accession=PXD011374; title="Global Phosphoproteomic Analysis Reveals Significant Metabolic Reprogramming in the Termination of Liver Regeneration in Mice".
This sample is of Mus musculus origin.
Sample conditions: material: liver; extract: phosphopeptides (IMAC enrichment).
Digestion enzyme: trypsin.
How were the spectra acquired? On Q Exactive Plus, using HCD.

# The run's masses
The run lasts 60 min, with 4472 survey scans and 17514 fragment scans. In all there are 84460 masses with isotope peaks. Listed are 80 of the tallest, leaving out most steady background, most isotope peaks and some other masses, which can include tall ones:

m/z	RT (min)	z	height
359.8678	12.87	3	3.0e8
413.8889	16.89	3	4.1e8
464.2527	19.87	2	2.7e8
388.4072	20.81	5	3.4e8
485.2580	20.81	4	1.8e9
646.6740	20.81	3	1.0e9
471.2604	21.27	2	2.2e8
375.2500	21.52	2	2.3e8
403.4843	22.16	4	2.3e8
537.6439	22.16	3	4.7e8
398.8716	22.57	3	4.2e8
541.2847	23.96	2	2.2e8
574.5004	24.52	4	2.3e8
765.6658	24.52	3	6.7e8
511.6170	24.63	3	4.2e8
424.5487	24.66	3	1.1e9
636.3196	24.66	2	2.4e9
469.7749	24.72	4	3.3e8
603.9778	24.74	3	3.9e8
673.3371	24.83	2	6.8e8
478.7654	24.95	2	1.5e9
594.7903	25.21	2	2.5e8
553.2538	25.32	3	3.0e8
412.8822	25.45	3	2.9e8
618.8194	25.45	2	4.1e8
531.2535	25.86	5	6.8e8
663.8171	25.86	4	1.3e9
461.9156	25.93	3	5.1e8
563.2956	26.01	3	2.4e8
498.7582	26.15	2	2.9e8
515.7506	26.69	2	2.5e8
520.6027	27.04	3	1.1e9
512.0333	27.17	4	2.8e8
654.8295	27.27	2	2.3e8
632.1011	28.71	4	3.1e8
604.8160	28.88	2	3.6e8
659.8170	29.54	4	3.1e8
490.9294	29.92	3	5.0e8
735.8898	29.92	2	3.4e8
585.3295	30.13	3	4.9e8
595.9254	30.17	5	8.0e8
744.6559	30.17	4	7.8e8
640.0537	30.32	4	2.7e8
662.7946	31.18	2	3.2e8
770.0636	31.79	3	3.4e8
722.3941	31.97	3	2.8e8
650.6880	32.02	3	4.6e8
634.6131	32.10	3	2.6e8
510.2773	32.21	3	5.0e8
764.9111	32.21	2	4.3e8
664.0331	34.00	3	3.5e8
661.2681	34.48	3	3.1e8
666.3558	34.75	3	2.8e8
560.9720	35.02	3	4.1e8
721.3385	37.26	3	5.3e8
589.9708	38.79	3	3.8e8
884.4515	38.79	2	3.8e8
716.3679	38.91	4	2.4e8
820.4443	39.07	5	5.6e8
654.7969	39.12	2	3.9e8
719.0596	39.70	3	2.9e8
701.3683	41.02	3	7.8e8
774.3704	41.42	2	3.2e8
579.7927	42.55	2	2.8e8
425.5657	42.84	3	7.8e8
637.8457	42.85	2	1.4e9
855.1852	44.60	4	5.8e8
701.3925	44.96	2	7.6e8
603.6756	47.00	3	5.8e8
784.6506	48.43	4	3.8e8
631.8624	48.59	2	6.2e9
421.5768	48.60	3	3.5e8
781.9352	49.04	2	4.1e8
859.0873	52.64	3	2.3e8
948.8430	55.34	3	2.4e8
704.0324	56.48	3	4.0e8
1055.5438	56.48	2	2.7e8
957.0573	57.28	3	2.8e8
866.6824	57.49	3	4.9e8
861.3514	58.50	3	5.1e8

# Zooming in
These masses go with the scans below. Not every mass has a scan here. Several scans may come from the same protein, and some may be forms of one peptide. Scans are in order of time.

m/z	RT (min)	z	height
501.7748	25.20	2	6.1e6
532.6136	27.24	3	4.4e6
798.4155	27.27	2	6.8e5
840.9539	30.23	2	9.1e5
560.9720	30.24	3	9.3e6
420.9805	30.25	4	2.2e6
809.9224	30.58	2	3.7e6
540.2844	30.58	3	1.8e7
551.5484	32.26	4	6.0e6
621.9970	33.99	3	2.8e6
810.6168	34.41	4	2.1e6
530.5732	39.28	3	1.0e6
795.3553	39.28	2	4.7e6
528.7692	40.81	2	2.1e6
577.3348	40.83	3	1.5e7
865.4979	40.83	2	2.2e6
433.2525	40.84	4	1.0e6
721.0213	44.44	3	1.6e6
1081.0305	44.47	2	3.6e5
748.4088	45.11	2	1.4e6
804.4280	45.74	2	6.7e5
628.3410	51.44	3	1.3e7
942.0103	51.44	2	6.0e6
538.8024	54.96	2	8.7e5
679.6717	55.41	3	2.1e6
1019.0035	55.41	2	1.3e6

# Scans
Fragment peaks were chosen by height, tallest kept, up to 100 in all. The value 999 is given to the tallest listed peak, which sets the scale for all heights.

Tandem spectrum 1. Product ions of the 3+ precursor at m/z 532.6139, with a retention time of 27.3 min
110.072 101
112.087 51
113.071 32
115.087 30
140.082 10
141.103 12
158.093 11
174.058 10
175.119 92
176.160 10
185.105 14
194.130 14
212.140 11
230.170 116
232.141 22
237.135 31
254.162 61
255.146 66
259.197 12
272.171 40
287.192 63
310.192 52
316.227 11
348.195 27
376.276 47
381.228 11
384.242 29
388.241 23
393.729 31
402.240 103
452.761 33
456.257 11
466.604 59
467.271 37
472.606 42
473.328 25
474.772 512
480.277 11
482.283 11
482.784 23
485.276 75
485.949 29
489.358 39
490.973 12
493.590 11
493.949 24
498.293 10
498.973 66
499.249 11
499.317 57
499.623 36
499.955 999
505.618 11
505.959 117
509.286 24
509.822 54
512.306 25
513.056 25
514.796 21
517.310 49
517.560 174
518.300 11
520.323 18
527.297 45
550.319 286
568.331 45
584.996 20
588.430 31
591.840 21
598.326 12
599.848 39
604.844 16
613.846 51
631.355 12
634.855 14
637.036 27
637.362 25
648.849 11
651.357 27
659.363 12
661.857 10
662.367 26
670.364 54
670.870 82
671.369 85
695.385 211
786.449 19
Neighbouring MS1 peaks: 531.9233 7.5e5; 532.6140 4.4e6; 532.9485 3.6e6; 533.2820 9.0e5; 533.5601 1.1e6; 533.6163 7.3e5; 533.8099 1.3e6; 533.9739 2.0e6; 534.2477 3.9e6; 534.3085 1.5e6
Assignments: 112.087: imm. R-NH3; 158.093: y1-NH3; 175.119: y1; 230.170: tag ion; 254.162: y2-H2O; 255.146: y2-NH3; 259.197: a1; 272.171: y2; 287.192: b1; 348.195: y7++; 384.242: b2; 402.240: b6-H3PO4++; 474.772: y9++; 499.955: p-H3PO4+++; 509.286: y5-H2O; 514.796: b9-H3PO4++; 527.297: y5; 550.319: b4-H3PO4; 598.326: y6; 613.846: b11-H3PO4++; 662.367: b12-H3PO4++; 695.385: y7
Likeliest peptide: [+229.1629]-GPPS[+79.9663]PRPAGPTPR
Reliability: 99%
Alternatives: none found
Source protein: Potassium channel tetramerisation domain containing 2 (Kctd2, A2A9V9)

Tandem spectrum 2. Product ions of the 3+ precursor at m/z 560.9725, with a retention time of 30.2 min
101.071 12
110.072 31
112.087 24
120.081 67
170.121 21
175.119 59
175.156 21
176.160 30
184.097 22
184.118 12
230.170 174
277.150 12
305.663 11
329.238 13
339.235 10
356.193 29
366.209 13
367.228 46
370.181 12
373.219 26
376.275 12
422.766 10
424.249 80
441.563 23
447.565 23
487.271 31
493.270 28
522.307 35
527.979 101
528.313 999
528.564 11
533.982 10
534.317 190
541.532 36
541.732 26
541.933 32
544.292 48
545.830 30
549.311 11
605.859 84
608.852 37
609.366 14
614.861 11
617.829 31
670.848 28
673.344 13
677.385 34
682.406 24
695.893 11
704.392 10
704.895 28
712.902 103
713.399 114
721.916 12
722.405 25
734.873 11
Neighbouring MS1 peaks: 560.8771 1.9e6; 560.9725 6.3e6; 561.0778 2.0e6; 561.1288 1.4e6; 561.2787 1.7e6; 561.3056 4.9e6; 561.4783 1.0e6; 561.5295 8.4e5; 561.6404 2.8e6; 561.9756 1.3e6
Assignments: 110.072: imm. H; 112.087: imm. R-NH3; 120.081: imm. F; 175.119: y1; 184.118: b1++; 230.170: tag ion; 339.235: a1; 356.193: y3-NH3; 367.228: b1; 373.219: y3; 422.766: y5++; 424.249: b2; 493.270: b3-H3PO4; 528.313: p-H3PO4+++; 545.830: y7++; 605.859: b7-H3PO4++; 608.852: y9-H3PO4++
Likeliest peptide: [+229.1629]-HGS[+79.9663]FVNK[+229.1629]PTR
Reliability: 99%
Alternatives: none found
Source protein: SHC-transforming protein 1 (Shc1, P98083)

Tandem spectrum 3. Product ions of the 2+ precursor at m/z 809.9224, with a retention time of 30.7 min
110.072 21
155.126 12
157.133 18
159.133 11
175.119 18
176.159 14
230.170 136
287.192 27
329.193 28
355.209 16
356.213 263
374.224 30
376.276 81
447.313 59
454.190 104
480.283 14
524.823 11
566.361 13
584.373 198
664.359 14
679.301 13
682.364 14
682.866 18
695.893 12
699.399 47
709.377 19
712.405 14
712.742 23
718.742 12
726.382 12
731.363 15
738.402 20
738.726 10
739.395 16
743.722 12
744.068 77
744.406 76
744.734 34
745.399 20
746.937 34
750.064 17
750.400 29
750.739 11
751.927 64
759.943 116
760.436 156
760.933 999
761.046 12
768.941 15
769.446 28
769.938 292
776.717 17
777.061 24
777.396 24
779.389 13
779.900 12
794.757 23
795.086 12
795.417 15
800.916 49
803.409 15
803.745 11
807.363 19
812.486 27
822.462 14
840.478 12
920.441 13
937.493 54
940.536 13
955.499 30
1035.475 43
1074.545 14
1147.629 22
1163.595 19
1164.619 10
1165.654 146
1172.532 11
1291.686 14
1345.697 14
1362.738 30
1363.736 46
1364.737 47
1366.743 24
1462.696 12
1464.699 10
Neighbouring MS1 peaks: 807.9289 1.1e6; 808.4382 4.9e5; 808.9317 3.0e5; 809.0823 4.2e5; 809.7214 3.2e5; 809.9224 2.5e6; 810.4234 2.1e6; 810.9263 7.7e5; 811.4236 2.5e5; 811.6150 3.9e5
Assignments: 110.072: imm. H; 230.170: tag ion; 287.192: b1; 356.213: b2-H3PO4; 376.276: y1; 447.313: y2; 454.190: b2; 566.361: y3-H2O; 584.373: y3; 679.301: b4; 699.399: y4; 709.377: b5-H3PO4; 760.933: p-H3PO4++; 800.916: p-H2O++; 807.363: b5; 812.486: y5; 822.462: b6-H3PO4; 920.441: b6; 937.493: b7-H3PO4; 940.536: y6; 1035.475: b7; 1074.545: b8-H3PO4; 1165.654: y8; 1172.532: b8
Likeliest peptide: [+229.1629]-GS[+79.9663]PQQIDHAK[+229.1629]
Reliability: 99%
Alternatives: none found
Source protein: Far upstream element-binding protein 2 (Khsrp, Q3U0V1)

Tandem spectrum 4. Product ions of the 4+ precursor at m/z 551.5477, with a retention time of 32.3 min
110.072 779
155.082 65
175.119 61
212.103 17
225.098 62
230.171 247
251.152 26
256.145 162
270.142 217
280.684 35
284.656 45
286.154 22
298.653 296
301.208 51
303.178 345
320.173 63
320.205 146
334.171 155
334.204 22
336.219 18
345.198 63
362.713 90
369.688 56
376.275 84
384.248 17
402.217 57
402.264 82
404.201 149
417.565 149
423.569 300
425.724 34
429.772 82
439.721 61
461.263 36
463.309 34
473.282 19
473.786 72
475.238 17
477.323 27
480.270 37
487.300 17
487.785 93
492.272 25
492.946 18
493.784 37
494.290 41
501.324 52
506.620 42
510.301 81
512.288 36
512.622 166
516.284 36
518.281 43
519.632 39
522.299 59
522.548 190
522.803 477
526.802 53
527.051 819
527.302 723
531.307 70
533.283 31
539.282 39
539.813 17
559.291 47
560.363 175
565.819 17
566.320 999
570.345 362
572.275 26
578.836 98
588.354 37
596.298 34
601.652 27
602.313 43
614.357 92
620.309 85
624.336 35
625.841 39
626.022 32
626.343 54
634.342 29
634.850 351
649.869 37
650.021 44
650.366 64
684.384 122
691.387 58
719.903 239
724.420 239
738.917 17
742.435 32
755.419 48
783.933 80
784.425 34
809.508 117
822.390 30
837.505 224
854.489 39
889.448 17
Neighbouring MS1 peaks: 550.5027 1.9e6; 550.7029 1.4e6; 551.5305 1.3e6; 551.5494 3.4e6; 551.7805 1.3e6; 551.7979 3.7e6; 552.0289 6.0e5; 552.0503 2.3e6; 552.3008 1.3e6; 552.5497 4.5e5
Assignments: 110.072: imm. H; 155.082: internal PG; 225.098: internal HS; 230.171: tag ion; 251.152: internal LH; 280.684: y3++; 301.208: b1; 376.275: y1; 384.248: b2-H2O; 423.569: y10+++; 429.772: y6++; 461.263: y11+++; 463.309: y2; 480.270: y12+++; 487.785: b8-H3PO4++; 494.290: y7++; 501.324: b3; 512.622: y13+++; 522.803: y8++; 527.051: p-H3PO4++++; 527.302: p-H3PO4++++ isotope; 560.363: y3; 566.320: y9++; 570.345: b4-H3PO4; 624.336: b11-H3PO4++; 625.841: y10-H2O++; 626.343: y10-NH3++; 634.850: y10++; 691.387: y11++; 719.903: y12++; 724.420: b6-H3PO4; 822.390: b6; 837.505: b7-H3PO4
Likeliest peptide: [+229.1629]-ATVS[+79.9663]PGLHSGEAARPSK[+229.1629]
Reliability: 99%
Alternatives: none found
Source protein: Period circadian protein homolog 2 (Per2, O54943)

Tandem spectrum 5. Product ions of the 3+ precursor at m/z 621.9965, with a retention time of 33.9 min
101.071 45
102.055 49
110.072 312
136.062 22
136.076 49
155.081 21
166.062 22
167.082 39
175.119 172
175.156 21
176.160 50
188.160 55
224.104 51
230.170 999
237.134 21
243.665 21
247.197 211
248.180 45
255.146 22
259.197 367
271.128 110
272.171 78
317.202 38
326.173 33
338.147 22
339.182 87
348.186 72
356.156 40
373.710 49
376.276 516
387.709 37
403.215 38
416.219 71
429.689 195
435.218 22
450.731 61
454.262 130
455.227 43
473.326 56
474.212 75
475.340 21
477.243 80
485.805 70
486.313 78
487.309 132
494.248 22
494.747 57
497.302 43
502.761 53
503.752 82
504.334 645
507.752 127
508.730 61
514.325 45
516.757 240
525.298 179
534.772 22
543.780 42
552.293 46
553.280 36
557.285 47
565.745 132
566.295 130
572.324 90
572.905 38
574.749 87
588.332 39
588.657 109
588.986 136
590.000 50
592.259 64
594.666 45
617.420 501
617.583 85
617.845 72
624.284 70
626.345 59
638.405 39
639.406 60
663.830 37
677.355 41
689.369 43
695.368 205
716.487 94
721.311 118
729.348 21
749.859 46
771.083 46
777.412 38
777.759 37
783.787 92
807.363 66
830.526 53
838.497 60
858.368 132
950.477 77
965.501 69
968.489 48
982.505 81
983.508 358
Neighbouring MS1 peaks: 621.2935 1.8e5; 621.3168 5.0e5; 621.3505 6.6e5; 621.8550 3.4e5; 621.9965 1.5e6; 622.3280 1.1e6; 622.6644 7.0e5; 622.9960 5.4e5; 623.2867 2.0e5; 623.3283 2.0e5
Assignments: 101.071: imm. Q; 110.072: imm. H; 230.170: tag ion; 317.202: b1; 348.186: b5-H3PO4++; 356.156: internal PGSN; 376.276: y1; 454.262: b2; 455.227: internal PGSNV; 474.212: b7++; 487.309: y2-NH3; 497.302: a3; 504.334: y2; 525.298: b3; 565.745: b9-H2O++; 574.749: b9++; 617.420: y3; 624.284: b10++; 626.345: b4; 695.368: b5-H3PO4; 716.487: y4; 830.526: y5
Likeliest peptide: [+229.1629]-SHATS[+79.9663]PGSNVIQK[+229.1629]
Reliability: 98%
Alternatives: none found
Source protein: Centrosomal protein of 85 kDa (Cep85, Q8BMK0)

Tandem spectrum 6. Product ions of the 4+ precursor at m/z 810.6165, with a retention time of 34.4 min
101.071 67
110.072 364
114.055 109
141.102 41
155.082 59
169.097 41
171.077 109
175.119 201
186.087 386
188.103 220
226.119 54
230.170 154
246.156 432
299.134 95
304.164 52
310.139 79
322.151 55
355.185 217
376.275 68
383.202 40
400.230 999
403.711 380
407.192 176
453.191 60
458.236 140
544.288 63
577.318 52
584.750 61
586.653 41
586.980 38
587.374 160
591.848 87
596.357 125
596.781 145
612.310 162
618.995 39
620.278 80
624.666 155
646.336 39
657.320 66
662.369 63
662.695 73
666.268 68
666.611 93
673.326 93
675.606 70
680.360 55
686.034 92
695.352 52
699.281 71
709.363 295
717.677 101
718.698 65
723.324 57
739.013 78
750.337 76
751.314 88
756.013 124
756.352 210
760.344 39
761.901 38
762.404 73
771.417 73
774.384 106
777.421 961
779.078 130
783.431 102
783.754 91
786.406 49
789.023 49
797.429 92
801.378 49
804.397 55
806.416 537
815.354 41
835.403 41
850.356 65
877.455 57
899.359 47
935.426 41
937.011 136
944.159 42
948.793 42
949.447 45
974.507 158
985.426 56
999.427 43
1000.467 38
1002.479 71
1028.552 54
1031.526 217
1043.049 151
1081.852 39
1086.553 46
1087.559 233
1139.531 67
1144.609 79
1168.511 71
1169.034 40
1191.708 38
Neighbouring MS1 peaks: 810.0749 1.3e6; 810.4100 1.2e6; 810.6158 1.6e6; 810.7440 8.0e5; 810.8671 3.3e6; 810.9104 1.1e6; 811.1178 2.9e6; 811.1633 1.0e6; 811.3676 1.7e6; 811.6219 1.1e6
Assignments: 101.071: imm. Q; 110.072: imm. H; 114.055: b1; 171.077: b2; 175.119: y1; 226.119: internal GPA; 299.134: b3; 310.139: internal PPD; 322.151: internal PSH; 355.185: y6++; 383.202: y3-NH3; 400.230: y3; 403.711: y7++; 407.192: internal PPPD; 453.191: internal PSHM; 584.750: b12-H3PO4++; 612.310: y5; 620.278: b6; 675.606: b18+++; 699.281: b19+++; 709.363: y6; 723.324: a7; 751.314: b7; 806.416: y7; 877.455: y8; 974.507: y9; 985.426: b9; 999.427: b19-H3PO4++; 1031.526: y10; 1144.609: y11
Likeliest peptide: [+42.0106]-AGQPSHMPHGGS[+79.9663]PNHLC[+57.0215]HALGPAPPPDPQR
Reliability: 98%
Alternatives: none found
Source protein: Serine/threonine-protein kinase Nek6 (Nek6, Q9ES70)

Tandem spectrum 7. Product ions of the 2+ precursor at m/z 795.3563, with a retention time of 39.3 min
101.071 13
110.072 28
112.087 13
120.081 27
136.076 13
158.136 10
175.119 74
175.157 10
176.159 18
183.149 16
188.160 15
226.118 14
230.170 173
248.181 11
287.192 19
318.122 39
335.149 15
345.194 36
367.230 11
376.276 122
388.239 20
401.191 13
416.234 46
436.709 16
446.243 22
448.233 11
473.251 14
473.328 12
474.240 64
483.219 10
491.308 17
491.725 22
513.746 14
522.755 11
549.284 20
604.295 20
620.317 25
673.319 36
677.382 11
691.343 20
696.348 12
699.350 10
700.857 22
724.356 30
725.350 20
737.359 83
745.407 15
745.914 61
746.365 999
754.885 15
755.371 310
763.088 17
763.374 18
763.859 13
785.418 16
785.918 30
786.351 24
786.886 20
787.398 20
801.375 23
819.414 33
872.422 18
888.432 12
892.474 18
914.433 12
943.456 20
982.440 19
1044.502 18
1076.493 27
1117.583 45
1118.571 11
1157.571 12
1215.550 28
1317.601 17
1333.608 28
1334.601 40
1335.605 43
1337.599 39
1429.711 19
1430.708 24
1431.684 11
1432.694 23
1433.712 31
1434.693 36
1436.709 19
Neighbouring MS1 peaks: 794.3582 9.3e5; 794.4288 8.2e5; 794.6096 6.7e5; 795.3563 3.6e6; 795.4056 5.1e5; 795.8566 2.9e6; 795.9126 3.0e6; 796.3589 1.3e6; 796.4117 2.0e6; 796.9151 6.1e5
Assignments: 101.071: imm. Q; 112.087: imm. R-NH3; 175.119: y1; 230.170: tag ion; 287.192: b1; 318.122: y2-NH3; 335.149: y2; 388.239: a2; 416.234: b2; 448.233: y3; 473.251: b3; 549.284: y4; 604.295: b4; 620.317: y5; 673.319: b5-H3PO4; 746.365: p-H3PO4++; 786.351: p-H2O++; 801.375: b6-H3PO4; 819.414: y7; 872.422: b7-H3PO4; 888.432: y8-H3PO4; 943.456: b8-H3PO4; 1044.502: b9-H3PO4; 1076.493: y10-H3PO4; 1157.571: b10-H3PO4; 1317.601: b11-H3PO4
Likeliest peptide: [+229.1629]-GEGMS[+79.9663]QAATIC[+57.0215]R
Reliability: 99%
Alternatives: none found
Source protein: Fumarylacetoacetase (Fah, P35505)

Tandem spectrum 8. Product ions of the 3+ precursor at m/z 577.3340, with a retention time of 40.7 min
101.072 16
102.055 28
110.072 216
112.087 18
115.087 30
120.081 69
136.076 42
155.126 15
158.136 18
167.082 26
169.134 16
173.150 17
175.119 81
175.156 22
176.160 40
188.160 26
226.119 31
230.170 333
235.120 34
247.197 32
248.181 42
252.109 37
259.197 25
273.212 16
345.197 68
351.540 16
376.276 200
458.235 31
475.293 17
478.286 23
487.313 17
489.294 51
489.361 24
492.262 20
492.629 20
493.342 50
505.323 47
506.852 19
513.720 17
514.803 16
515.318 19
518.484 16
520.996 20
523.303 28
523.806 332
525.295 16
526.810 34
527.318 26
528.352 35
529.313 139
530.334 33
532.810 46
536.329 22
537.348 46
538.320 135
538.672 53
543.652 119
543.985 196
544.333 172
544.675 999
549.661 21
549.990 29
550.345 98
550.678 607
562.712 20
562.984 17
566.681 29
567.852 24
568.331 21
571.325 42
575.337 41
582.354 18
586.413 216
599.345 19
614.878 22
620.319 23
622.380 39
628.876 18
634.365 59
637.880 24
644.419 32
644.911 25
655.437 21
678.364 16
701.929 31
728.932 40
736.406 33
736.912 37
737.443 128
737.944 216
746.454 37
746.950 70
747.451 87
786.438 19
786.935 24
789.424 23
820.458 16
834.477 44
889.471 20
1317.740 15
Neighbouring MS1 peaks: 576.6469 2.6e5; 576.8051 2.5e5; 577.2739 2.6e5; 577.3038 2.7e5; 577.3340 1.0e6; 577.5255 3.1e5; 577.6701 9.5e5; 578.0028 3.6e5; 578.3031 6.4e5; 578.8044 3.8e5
Assignments: 101.072: imm. Q; 120.081: imm. F; 230.170: tag ion; 345.197: b1; 376.276: y1; 489.294: b4++; 489.361: y2; 492.262: b2; 506.852: y5-H3PO4++; 523.806: b5-H3PO4++; 544.675: p-H3PO4+++; 571.325: p-H2O+++; 586.413: y3; 620.319: b3; 628.876: b7-H3PO4++; 644.419: y7-H3PO4++; 655.437: y4-H3PO4
Likeliest peptide: [+229.1629]-DFQK[+229.1629]S[+79.9663]PIK[+229.1629]
Reliability: 99%
Alternatives: none found
Source protein: BRCA1-A complex subunit RAP80 (Uimc1, Q5U5Q9)

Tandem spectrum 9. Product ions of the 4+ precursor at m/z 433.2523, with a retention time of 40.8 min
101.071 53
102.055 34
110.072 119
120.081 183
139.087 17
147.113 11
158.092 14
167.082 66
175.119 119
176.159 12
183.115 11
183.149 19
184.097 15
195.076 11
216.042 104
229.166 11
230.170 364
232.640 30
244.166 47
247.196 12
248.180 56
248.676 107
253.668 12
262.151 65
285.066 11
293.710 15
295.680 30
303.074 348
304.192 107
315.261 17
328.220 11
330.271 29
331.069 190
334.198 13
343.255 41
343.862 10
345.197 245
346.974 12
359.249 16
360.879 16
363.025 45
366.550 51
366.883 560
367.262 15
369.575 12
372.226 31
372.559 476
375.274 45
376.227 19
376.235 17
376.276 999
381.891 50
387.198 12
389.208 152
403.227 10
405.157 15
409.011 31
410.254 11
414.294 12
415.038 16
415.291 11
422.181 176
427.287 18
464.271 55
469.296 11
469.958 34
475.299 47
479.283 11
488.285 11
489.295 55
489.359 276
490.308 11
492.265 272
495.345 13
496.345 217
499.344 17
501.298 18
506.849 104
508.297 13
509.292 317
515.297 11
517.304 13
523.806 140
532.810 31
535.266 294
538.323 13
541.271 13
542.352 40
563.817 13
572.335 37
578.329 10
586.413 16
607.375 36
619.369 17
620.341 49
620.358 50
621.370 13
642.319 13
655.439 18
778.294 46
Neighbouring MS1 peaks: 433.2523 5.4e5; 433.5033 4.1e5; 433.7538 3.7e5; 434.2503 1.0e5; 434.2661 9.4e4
The same neutral mass as scan 8, in a different charge state and at about the same time. Shared peaks include scan 8's b1, b2, b4++, y1, y2 and y3.
Assignments: 101.071: imm. Q; 120.081: imm. F; 230.170: tag ion; 293.710: y3++; 328.220: y4-H3PO4++; 345.197: b1; 359.249: y1-NH3; 376.276: y1; 464.271: a2; 489.295: b4++; 489.359: y2; 492.265: b2; 506.849: y5-H3PO4++; 523.806: b5-H3PO4++; 572.335: b6-H3PO4++; 586.413: y3; 655.439: y4-H3PO4
Likeliest peptide: [+229.1629]-DFQK[+229.1629]S[+79.9663]PIK[+229.1629]
Reliability: 99%
Alternatives: none found
Source protein: BRCA1-A complex subunit RAP80 (Uimc1, Q5U5Q9)

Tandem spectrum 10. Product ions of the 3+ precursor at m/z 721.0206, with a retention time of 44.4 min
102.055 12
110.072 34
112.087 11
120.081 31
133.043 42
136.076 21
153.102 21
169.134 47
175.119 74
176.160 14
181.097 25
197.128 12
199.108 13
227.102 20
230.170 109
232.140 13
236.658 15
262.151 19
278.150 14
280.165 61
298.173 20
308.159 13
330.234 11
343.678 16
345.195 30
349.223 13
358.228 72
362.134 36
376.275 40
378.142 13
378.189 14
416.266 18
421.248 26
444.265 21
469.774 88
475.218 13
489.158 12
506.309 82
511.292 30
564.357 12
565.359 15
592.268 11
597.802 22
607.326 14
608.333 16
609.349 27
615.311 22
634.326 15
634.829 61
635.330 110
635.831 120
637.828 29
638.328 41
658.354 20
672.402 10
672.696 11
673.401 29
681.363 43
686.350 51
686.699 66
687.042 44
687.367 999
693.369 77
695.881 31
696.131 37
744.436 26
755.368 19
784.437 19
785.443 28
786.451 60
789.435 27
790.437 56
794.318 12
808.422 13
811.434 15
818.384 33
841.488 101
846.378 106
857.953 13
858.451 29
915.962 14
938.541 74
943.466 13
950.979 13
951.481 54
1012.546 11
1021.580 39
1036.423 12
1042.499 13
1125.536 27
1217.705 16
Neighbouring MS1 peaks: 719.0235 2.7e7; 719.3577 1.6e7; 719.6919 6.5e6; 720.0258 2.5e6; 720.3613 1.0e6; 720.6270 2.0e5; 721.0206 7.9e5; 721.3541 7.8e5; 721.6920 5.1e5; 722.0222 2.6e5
Assignments: 112.087: imm. R-NH3; 133.043: imm. C(cam); 175.119: y1; 230.170: tag ion; 232.140: y2; 330.234: a1; 358.228: b1; 378.142: internal PVT[+79.9663]; 416.266: y4; 421.248: y9++; 469.774: y10++; 489.158: internal PC[+57.0215]AC[+57.0215]; 511.292: y11-H3PO4++; 609.349: y13-H3PO4++; 615.311: b3; 658.354: a4; 673.401: y7; 686.350: b4; 744.436: y8; 818.384: a5; 841.488: y9; 846.378: b5; 938.541: y10; 1021.580: y11-H3PO4; 1042.499: b7; 1125.536: b8-H3PO4; 1217.705: y13-H3PO4
Likeliest peptide: [+229.1629]-QPC[+57.0215]AC[+57.0215]PVT[+79.9663]PPAGTVALGR
Reliability: 99%
Alternatives: none found
Source protein: Period circadian protein homolog 2 (Per2, O54943)

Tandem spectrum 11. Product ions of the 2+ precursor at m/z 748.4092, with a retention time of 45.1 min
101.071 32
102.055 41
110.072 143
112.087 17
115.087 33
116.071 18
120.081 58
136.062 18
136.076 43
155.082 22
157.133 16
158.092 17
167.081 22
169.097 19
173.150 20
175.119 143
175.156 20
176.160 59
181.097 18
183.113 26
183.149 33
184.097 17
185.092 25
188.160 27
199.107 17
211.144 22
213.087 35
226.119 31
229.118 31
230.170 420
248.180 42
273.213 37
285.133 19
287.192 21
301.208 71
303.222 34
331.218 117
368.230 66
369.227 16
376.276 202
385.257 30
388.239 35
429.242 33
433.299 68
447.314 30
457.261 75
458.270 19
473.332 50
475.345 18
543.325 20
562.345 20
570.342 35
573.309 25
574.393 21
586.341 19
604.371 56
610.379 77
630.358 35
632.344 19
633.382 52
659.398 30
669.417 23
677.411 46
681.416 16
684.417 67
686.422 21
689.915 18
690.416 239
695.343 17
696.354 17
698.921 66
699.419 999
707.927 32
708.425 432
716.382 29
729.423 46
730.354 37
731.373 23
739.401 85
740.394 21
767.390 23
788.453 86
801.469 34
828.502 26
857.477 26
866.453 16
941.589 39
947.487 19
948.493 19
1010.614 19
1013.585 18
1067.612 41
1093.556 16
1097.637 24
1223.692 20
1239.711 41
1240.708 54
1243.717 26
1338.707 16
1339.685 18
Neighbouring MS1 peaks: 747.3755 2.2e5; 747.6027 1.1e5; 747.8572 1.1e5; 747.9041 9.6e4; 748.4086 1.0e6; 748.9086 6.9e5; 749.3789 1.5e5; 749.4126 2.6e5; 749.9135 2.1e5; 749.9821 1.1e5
Assignments: 112.087: imm. R-NH3; 158.092: y1-NH3; 175.119: y1; 230.170: tag ion; 273.213: a1; 301.208: b1; 368.230: y3-NH3; 385.257: y3; 388.239: b2; 457.261: b3-H3PO4; 543.325: y5; 570.342: b4-H3PO4; 630.358: y6; 669.417: b5-H3PO4; 699.419: p-H3PO4++; 729.423: y7; 739.401: p-H2O++; 767.390: b5; 828.502: y8; 866.453: b6; 941.589: y9; 1010.614: y10-H3PO4; 1013.585: b9-H3PO4; 1093.556: b9-H2O; 1097.637: y11-H3PO4
Likeliest peptide: [+229.1629]-ASS[+79.9663]IVVSGTPIR
Reliability: 98%
Alternatives: none found
Source protein: Fumarylacetoacetase (Fah, P35505)

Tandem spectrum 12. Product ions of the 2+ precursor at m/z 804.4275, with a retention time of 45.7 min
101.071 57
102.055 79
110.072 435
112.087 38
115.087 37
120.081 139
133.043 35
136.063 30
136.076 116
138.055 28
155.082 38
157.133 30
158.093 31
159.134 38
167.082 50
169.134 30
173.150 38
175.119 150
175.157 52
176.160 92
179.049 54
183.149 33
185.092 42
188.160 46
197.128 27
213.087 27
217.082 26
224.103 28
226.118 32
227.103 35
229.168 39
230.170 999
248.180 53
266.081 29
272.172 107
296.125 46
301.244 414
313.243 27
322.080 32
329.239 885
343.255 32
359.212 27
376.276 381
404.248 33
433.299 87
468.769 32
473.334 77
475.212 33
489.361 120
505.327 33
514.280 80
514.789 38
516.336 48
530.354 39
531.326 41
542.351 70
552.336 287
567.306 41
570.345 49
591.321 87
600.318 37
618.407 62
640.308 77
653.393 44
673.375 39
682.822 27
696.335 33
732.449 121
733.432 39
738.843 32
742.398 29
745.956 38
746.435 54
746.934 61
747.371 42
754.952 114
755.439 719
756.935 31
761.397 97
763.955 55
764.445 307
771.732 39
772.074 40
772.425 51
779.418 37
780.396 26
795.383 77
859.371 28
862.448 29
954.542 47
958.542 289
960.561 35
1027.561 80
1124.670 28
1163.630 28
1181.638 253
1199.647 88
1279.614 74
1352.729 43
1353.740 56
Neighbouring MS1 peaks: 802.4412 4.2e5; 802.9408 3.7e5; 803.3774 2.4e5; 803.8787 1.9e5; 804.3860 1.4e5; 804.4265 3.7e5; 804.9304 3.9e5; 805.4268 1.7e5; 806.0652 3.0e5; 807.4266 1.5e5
Assignments: 102.055: imm. E; 155.082: internal PG; 227.103: internal PE; 230.170: tag ion; 301.244: a1; 322.080: internal PGS[+79.9663]; 329.239: b1; 376.276: y1; 489.361: y2; 514.280: y7-H3PO4++; 552.336: b4-H3PO4; 591.321: y9-H3PO4++; 618.407: y3; 640.308: y9++; 732.449: y4; 747.371: b5; 755.439: p-H3PO4++; 958.542: y6; 1027.561: y7-H3PO4; 1181.638: y9-H3PO4; 1279.614: y9
Likeliest peptide: [+229.1629]-VPGS[+79.9663]PENELK[+229.1629]
Reliability: 99%
Alternatives: none found
Source protein: InaD-like protein (Patj, Q63ZW7)

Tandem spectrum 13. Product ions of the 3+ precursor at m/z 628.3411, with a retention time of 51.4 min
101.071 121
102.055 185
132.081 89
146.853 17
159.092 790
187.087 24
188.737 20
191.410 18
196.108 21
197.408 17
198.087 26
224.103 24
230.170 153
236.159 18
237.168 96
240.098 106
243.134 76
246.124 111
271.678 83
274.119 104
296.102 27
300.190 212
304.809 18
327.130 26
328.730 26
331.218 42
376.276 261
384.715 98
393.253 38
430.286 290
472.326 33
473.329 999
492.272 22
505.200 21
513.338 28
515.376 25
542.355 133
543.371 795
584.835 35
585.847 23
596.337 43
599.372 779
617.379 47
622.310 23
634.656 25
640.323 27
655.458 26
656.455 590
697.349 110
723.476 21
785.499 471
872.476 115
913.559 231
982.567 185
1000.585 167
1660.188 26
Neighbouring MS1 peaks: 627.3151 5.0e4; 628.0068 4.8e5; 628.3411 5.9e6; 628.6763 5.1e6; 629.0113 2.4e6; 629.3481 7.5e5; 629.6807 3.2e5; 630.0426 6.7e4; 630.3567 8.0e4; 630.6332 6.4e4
Assignments: 101.071: imm. Q; 102.055: imm. E; 159.092: imm. W; 230.170: tag ion; 237.168: y2++; 243.134: internal IE; 246.124: internal SW-CO; 271.678: y3-H3PO4++; 274.119: internal SW; 300.190: y4-H3PO4++; 331.218: b1; 376.276: y1; 430.286: b2; 473.329: y2; 515.376: a3; 542.355: y3-H3PO4; 543.371: b3; 599.372: y4-H3PO4; 640.323: y3; 656.455: b4; 697.349: y4; 785.499: b5; 872.476: y6-H3PO4; 913.559: b6; 1000.585: b7
Likeliest peptide: [+229.1629]-TVIIEQSWGS[+79.9663]PK[+229.1629]
Reliability: 99%
Alternatives: none found
Source protein: 60 kDa heat shock protein, mitochondrial (Hspd1, P63038)

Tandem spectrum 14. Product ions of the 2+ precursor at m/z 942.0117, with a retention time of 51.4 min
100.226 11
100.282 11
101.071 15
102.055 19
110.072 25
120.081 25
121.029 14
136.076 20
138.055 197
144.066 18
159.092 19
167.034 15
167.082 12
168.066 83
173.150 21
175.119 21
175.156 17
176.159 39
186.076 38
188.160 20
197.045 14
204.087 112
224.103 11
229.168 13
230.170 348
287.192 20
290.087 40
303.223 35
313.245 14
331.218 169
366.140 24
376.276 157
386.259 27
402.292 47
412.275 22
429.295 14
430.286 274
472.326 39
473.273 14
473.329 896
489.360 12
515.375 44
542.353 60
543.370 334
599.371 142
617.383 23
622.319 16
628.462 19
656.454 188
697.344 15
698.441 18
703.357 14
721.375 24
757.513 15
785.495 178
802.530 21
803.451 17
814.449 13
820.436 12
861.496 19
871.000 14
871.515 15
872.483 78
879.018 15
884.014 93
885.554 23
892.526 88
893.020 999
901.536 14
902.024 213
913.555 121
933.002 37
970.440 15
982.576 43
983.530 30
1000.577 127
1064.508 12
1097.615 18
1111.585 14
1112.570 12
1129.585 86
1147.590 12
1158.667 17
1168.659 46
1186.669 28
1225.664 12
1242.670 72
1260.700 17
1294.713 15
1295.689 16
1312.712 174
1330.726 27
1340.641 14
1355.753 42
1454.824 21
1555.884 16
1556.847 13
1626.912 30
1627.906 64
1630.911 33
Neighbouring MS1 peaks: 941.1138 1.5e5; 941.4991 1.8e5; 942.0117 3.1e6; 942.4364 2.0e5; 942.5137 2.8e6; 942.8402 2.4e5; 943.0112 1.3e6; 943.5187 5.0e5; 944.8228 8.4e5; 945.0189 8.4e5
The same neutral mass as scan 13, at another charge and at about the same time. Recurring here: that scan's b2, b3, b4, b5, b6, y1, y2 and y4.
Assignments: 101.071: imm. Q; 102.055: imm. E; 159.092: imm. W; 230.170: tag ion; 303.223: a1; 331.218: b1; 376.276: y1; 402.292: a2; 412.275: b2-H2O; 430.286: b2; 473.329: y2; 515.375: a3; 542.353: y3-H3PO4; 543.370: b3; 599.371: y4-H3PO4; 622.319: y3-H2O; 628.462: a4; 656.454: b4; 697.344: y4; 785.495: b5; 872.483: y6-H3PO4; 893.020: p-H3PO4++; 913.555: b6; 933.002: p-H2O++; 982.576: b7-H2O; 1129.585: y8-H3PO4; 1158.667: a8; 1168.659: b8-H2O; 1186.669: b8; 1242.670: y9-H3PO4; 1312.712: b10-H3PO4; 1340.641: y9; 1355.753: y10-H3PO4; 1454.824: y11-H3PO4
Likeliest peptide: [+229.1629]-TVIIEQSWGS[+79.9663]PK[+229.1629]
Reliability: 99%
Alternatives: none found
Source protein: 60 kDa heat shock protein, mitochondrial (Hspd1, P63038)

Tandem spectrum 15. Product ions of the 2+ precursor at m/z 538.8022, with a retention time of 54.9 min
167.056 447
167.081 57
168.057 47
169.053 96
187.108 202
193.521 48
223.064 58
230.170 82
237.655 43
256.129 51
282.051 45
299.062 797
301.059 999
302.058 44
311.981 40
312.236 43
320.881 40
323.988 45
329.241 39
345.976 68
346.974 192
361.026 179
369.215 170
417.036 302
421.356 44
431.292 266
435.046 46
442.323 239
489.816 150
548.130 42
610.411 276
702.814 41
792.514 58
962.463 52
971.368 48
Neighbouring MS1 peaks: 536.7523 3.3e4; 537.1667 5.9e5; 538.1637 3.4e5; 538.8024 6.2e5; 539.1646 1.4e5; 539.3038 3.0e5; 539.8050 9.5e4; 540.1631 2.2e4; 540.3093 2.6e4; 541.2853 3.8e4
Assignments: 187.108: y2; 230.170: tag ion; 256.129: y3-H3PO4; 329.241: b1; 369.215: y4-H3PO4; 442.323: b2; 489.816: p-H3PO4++; 610.411: b4; 792.514: b6-H3PO4
Likeliest peptide: [+229.1629]-VLPALS[+79.9663]PA
Reliability: 99%
Alternatives: none found
Source protein: Fumarylacetoacetase (Fah, P35505)

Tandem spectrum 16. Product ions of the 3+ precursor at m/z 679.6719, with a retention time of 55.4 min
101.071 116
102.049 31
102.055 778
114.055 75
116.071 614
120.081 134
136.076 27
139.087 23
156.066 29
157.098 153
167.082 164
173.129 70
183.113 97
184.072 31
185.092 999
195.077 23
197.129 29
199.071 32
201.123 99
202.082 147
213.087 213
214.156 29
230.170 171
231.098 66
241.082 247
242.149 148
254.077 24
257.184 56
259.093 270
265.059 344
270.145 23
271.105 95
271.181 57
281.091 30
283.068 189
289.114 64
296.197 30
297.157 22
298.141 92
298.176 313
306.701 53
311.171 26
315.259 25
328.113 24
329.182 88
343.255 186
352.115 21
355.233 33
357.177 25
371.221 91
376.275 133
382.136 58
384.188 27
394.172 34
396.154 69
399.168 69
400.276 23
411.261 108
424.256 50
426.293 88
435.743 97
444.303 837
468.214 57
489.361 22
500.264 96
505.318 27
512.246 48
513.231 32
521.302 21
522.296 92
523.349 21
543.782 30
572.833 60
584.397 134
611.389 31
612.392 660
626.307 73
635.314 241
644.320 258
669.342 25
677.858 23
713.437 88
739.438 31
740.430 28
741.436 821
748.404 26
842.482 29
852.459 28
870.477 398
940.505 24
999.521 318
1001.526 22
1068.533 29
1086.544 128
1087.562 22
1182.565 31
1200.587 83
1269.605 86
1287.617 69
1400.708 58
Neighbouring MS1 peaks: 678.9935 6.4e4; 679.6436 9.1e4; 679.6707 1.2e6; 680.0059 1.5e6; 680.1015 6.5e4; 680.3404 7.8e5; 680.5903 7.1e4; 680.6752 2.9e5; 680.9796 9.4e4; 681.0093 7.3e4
Assignments: 101.071: imm. Q; 102.055: imm. E; 116.071: y1; 173.129: internal SL-CO; 183.113: internal SL-H2O; 184.072: internal SN-H2O; 185.092: y2-H3PO4; 201.123: internal SL; 202.082: internal SN; 214.156: internal LQ-CO; 230.170: tag ion; 231.098: internal EE-CO; 241.082: internal EE-H2O; 242.149: internal LQ; 259.093: internal EE; 265.059: y2-H2O; 270.145: internal TPA; 271.105: internal SNS-H2O; 281.091: internal LS[+79.9663]; 283.068: y2; 289.114: internal SNS; 298.141: internal PAE; 298.176: y3-H3PO4; 311.171: internal SLQ-H2O; 315.259: a1; 329.182: internal SLQ; 343.255: b1; 355.233: internal LQL; 394.172: internal LLS[+79.9663]; 396.154: y3; 411.261: y4-H3PO4; 426.293: b2-H2O; 444.303: b2; 523.349: b3-H2O; 584.397: a4; 612.392: b4; 713.437: a5; 739.438: y7-H3PO4; 741.436: b5; 842.482: a6; 852.459: b6-H2O; 870.477: b6; 940.505: y9-H3PO4; 999.521: b7; 1068.533: b8-H2O; 1086.544: b8; 1200.587: b9; 1269.605: b10-H2O; 1287.617: b10; 1400.708: b11
Likeliest peptide: [+229.1629]-LTPAEEESNSLQLLS[+79.9663]P
Reliability: 99%
Alternatives: none found
Source protein: Metaxin (Mtx3, D3YTP3)

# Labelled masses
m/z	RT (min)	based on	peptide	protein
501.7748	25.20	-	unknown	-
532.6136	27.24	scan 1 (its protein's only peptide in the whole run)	[+229.1629]-GPPS[+79.9663]PRPAGPTPR	Kctd2 (rests on one peptide)
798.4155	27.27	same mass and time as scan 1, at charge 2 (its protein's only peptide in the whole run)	[+229.1629]-GPPS[+79.9663]PRPAGPTPR	Kctd2 (rests on one peptide)
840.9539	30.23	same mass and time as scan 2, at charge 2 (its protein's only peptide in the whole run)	[+229.1629]-HGS[+79.9663]FVNK[+229.1629]PTR	Shc1 (rests on one peptide)
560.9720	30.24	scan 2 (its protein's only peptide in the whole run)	[+229.1629]-HGS[+79.9663]FVNK[+229.1629]PTR	Shc1 (rests on one peptide)
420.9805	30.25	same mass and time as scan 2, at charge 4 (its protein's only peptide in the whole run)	[+229.1629]-HGS[+79.9663]FVNK[+229.1629]PTR	Shc1 (rests on one peptide)
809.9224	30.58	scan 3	[+229.1629]-GS[+79.9663]PQQIDHAK[+229.1629]	Khsrp
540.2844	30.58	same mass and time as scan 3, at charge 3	[+229.1629]-GS[+79.9663]PQQIDHAK[+229.1629]	Khsrp
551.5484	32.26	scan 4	[+229.1629]-ATVS[+79.9663]PGLHSGEAARPSK[+229.1629]	Per2
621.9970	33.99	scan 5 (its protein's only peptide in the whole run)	[+229.1629]-SHATS[+79.9663]PGSNVIQK[+229.1629]	Cep85 (rests on one peptide)
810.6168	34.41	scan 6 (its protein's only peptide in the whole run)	[+42.0106]-AGQPSHMPHGGS[+79.9663]PNHLC[+57.0215]HALGPAPPPDPQR	Nek6 (rests on one peptide)
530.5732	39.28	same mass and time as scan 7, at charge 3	[+229.1629]-GEGMS[+79.9663]QAATIC[+57.0215]R	Fah
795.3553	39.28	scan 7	[+229.1629]-GEGMS[+79.9663]QAATIC[+57.0215]R	Fah
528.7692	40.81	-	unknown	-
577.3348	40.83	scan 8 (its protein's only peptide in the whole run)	[+229.1629]-DFQK[+229.1629]S[+79.9663]PIK[+229.1629]	Uimc1 (rests on one peptide)
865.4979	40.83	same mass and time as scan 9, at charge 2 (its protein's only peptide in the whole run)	[+229.1629]-DFQK[+229.1629]S[+79.9663]PIK[+229.1629]	Uimc1 (rests on one peptide)
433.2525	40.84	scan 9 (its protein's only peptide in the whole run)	[+229.1629]-DFQK[+229.1629]S[+79.9663]PIK[+229.1629]	Uimc1 (rests on one peptide)
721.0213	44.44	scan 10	[+229.1629]-QPC[+57.0215]AC[+57.0215]PVT[+79.9663]PPAGTVALGR	Per2
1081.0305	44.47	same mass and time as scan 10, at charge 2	[+229.1629]-QPC[+57.0215]AC[+57.0215]PVT[+79.9663]PPAGTVALGR	Per2
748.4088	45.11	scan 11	[+229.1629]-ASS[+79.9663]IVVSGTPIR	Fah
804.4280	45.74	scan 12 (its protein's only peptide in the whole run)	[+229.1629]-VPGS[+79.9663]PENELK[+229.1629]	Patj (rests on one peptide)
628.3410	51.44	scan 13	[+229.1629]-TVIIEQSWGS[+79.9663]PK[+229.1629]	Hspd1
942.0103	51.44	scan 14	[+229.1629]-TVIIEQSWGS[+79.9663]PK[+229.1629]	Hspd1
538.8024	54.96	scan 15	[+229.1629]-VLPALS[+79.9663]PA	Fah
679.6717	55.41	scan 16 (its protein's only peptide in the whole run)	[+229.1629]-LTPAEEESNSLQLLS[+79.9663]P	Mtx3 (rests on one peptide)
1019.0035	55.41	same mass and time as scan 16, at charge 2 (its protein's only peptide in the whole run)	[+229.1629]-LTPAEEESNSLQLLS[+79.9663]P	Mtx3 (rests on one peptide)

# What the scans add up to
- Scans 4 and 10: 2 peptides of Period circadian protein homolog 2 (Per2, O54943). These scans cover residues 621-637 and 952-969 of its 1257 residues.
- Scans 7, 11 and 15: 3 peptides of Fumarylacetoacetase (Fah, P35505). These scans cover residues 163-174, 305-316 and 412-419 of its 419 residues.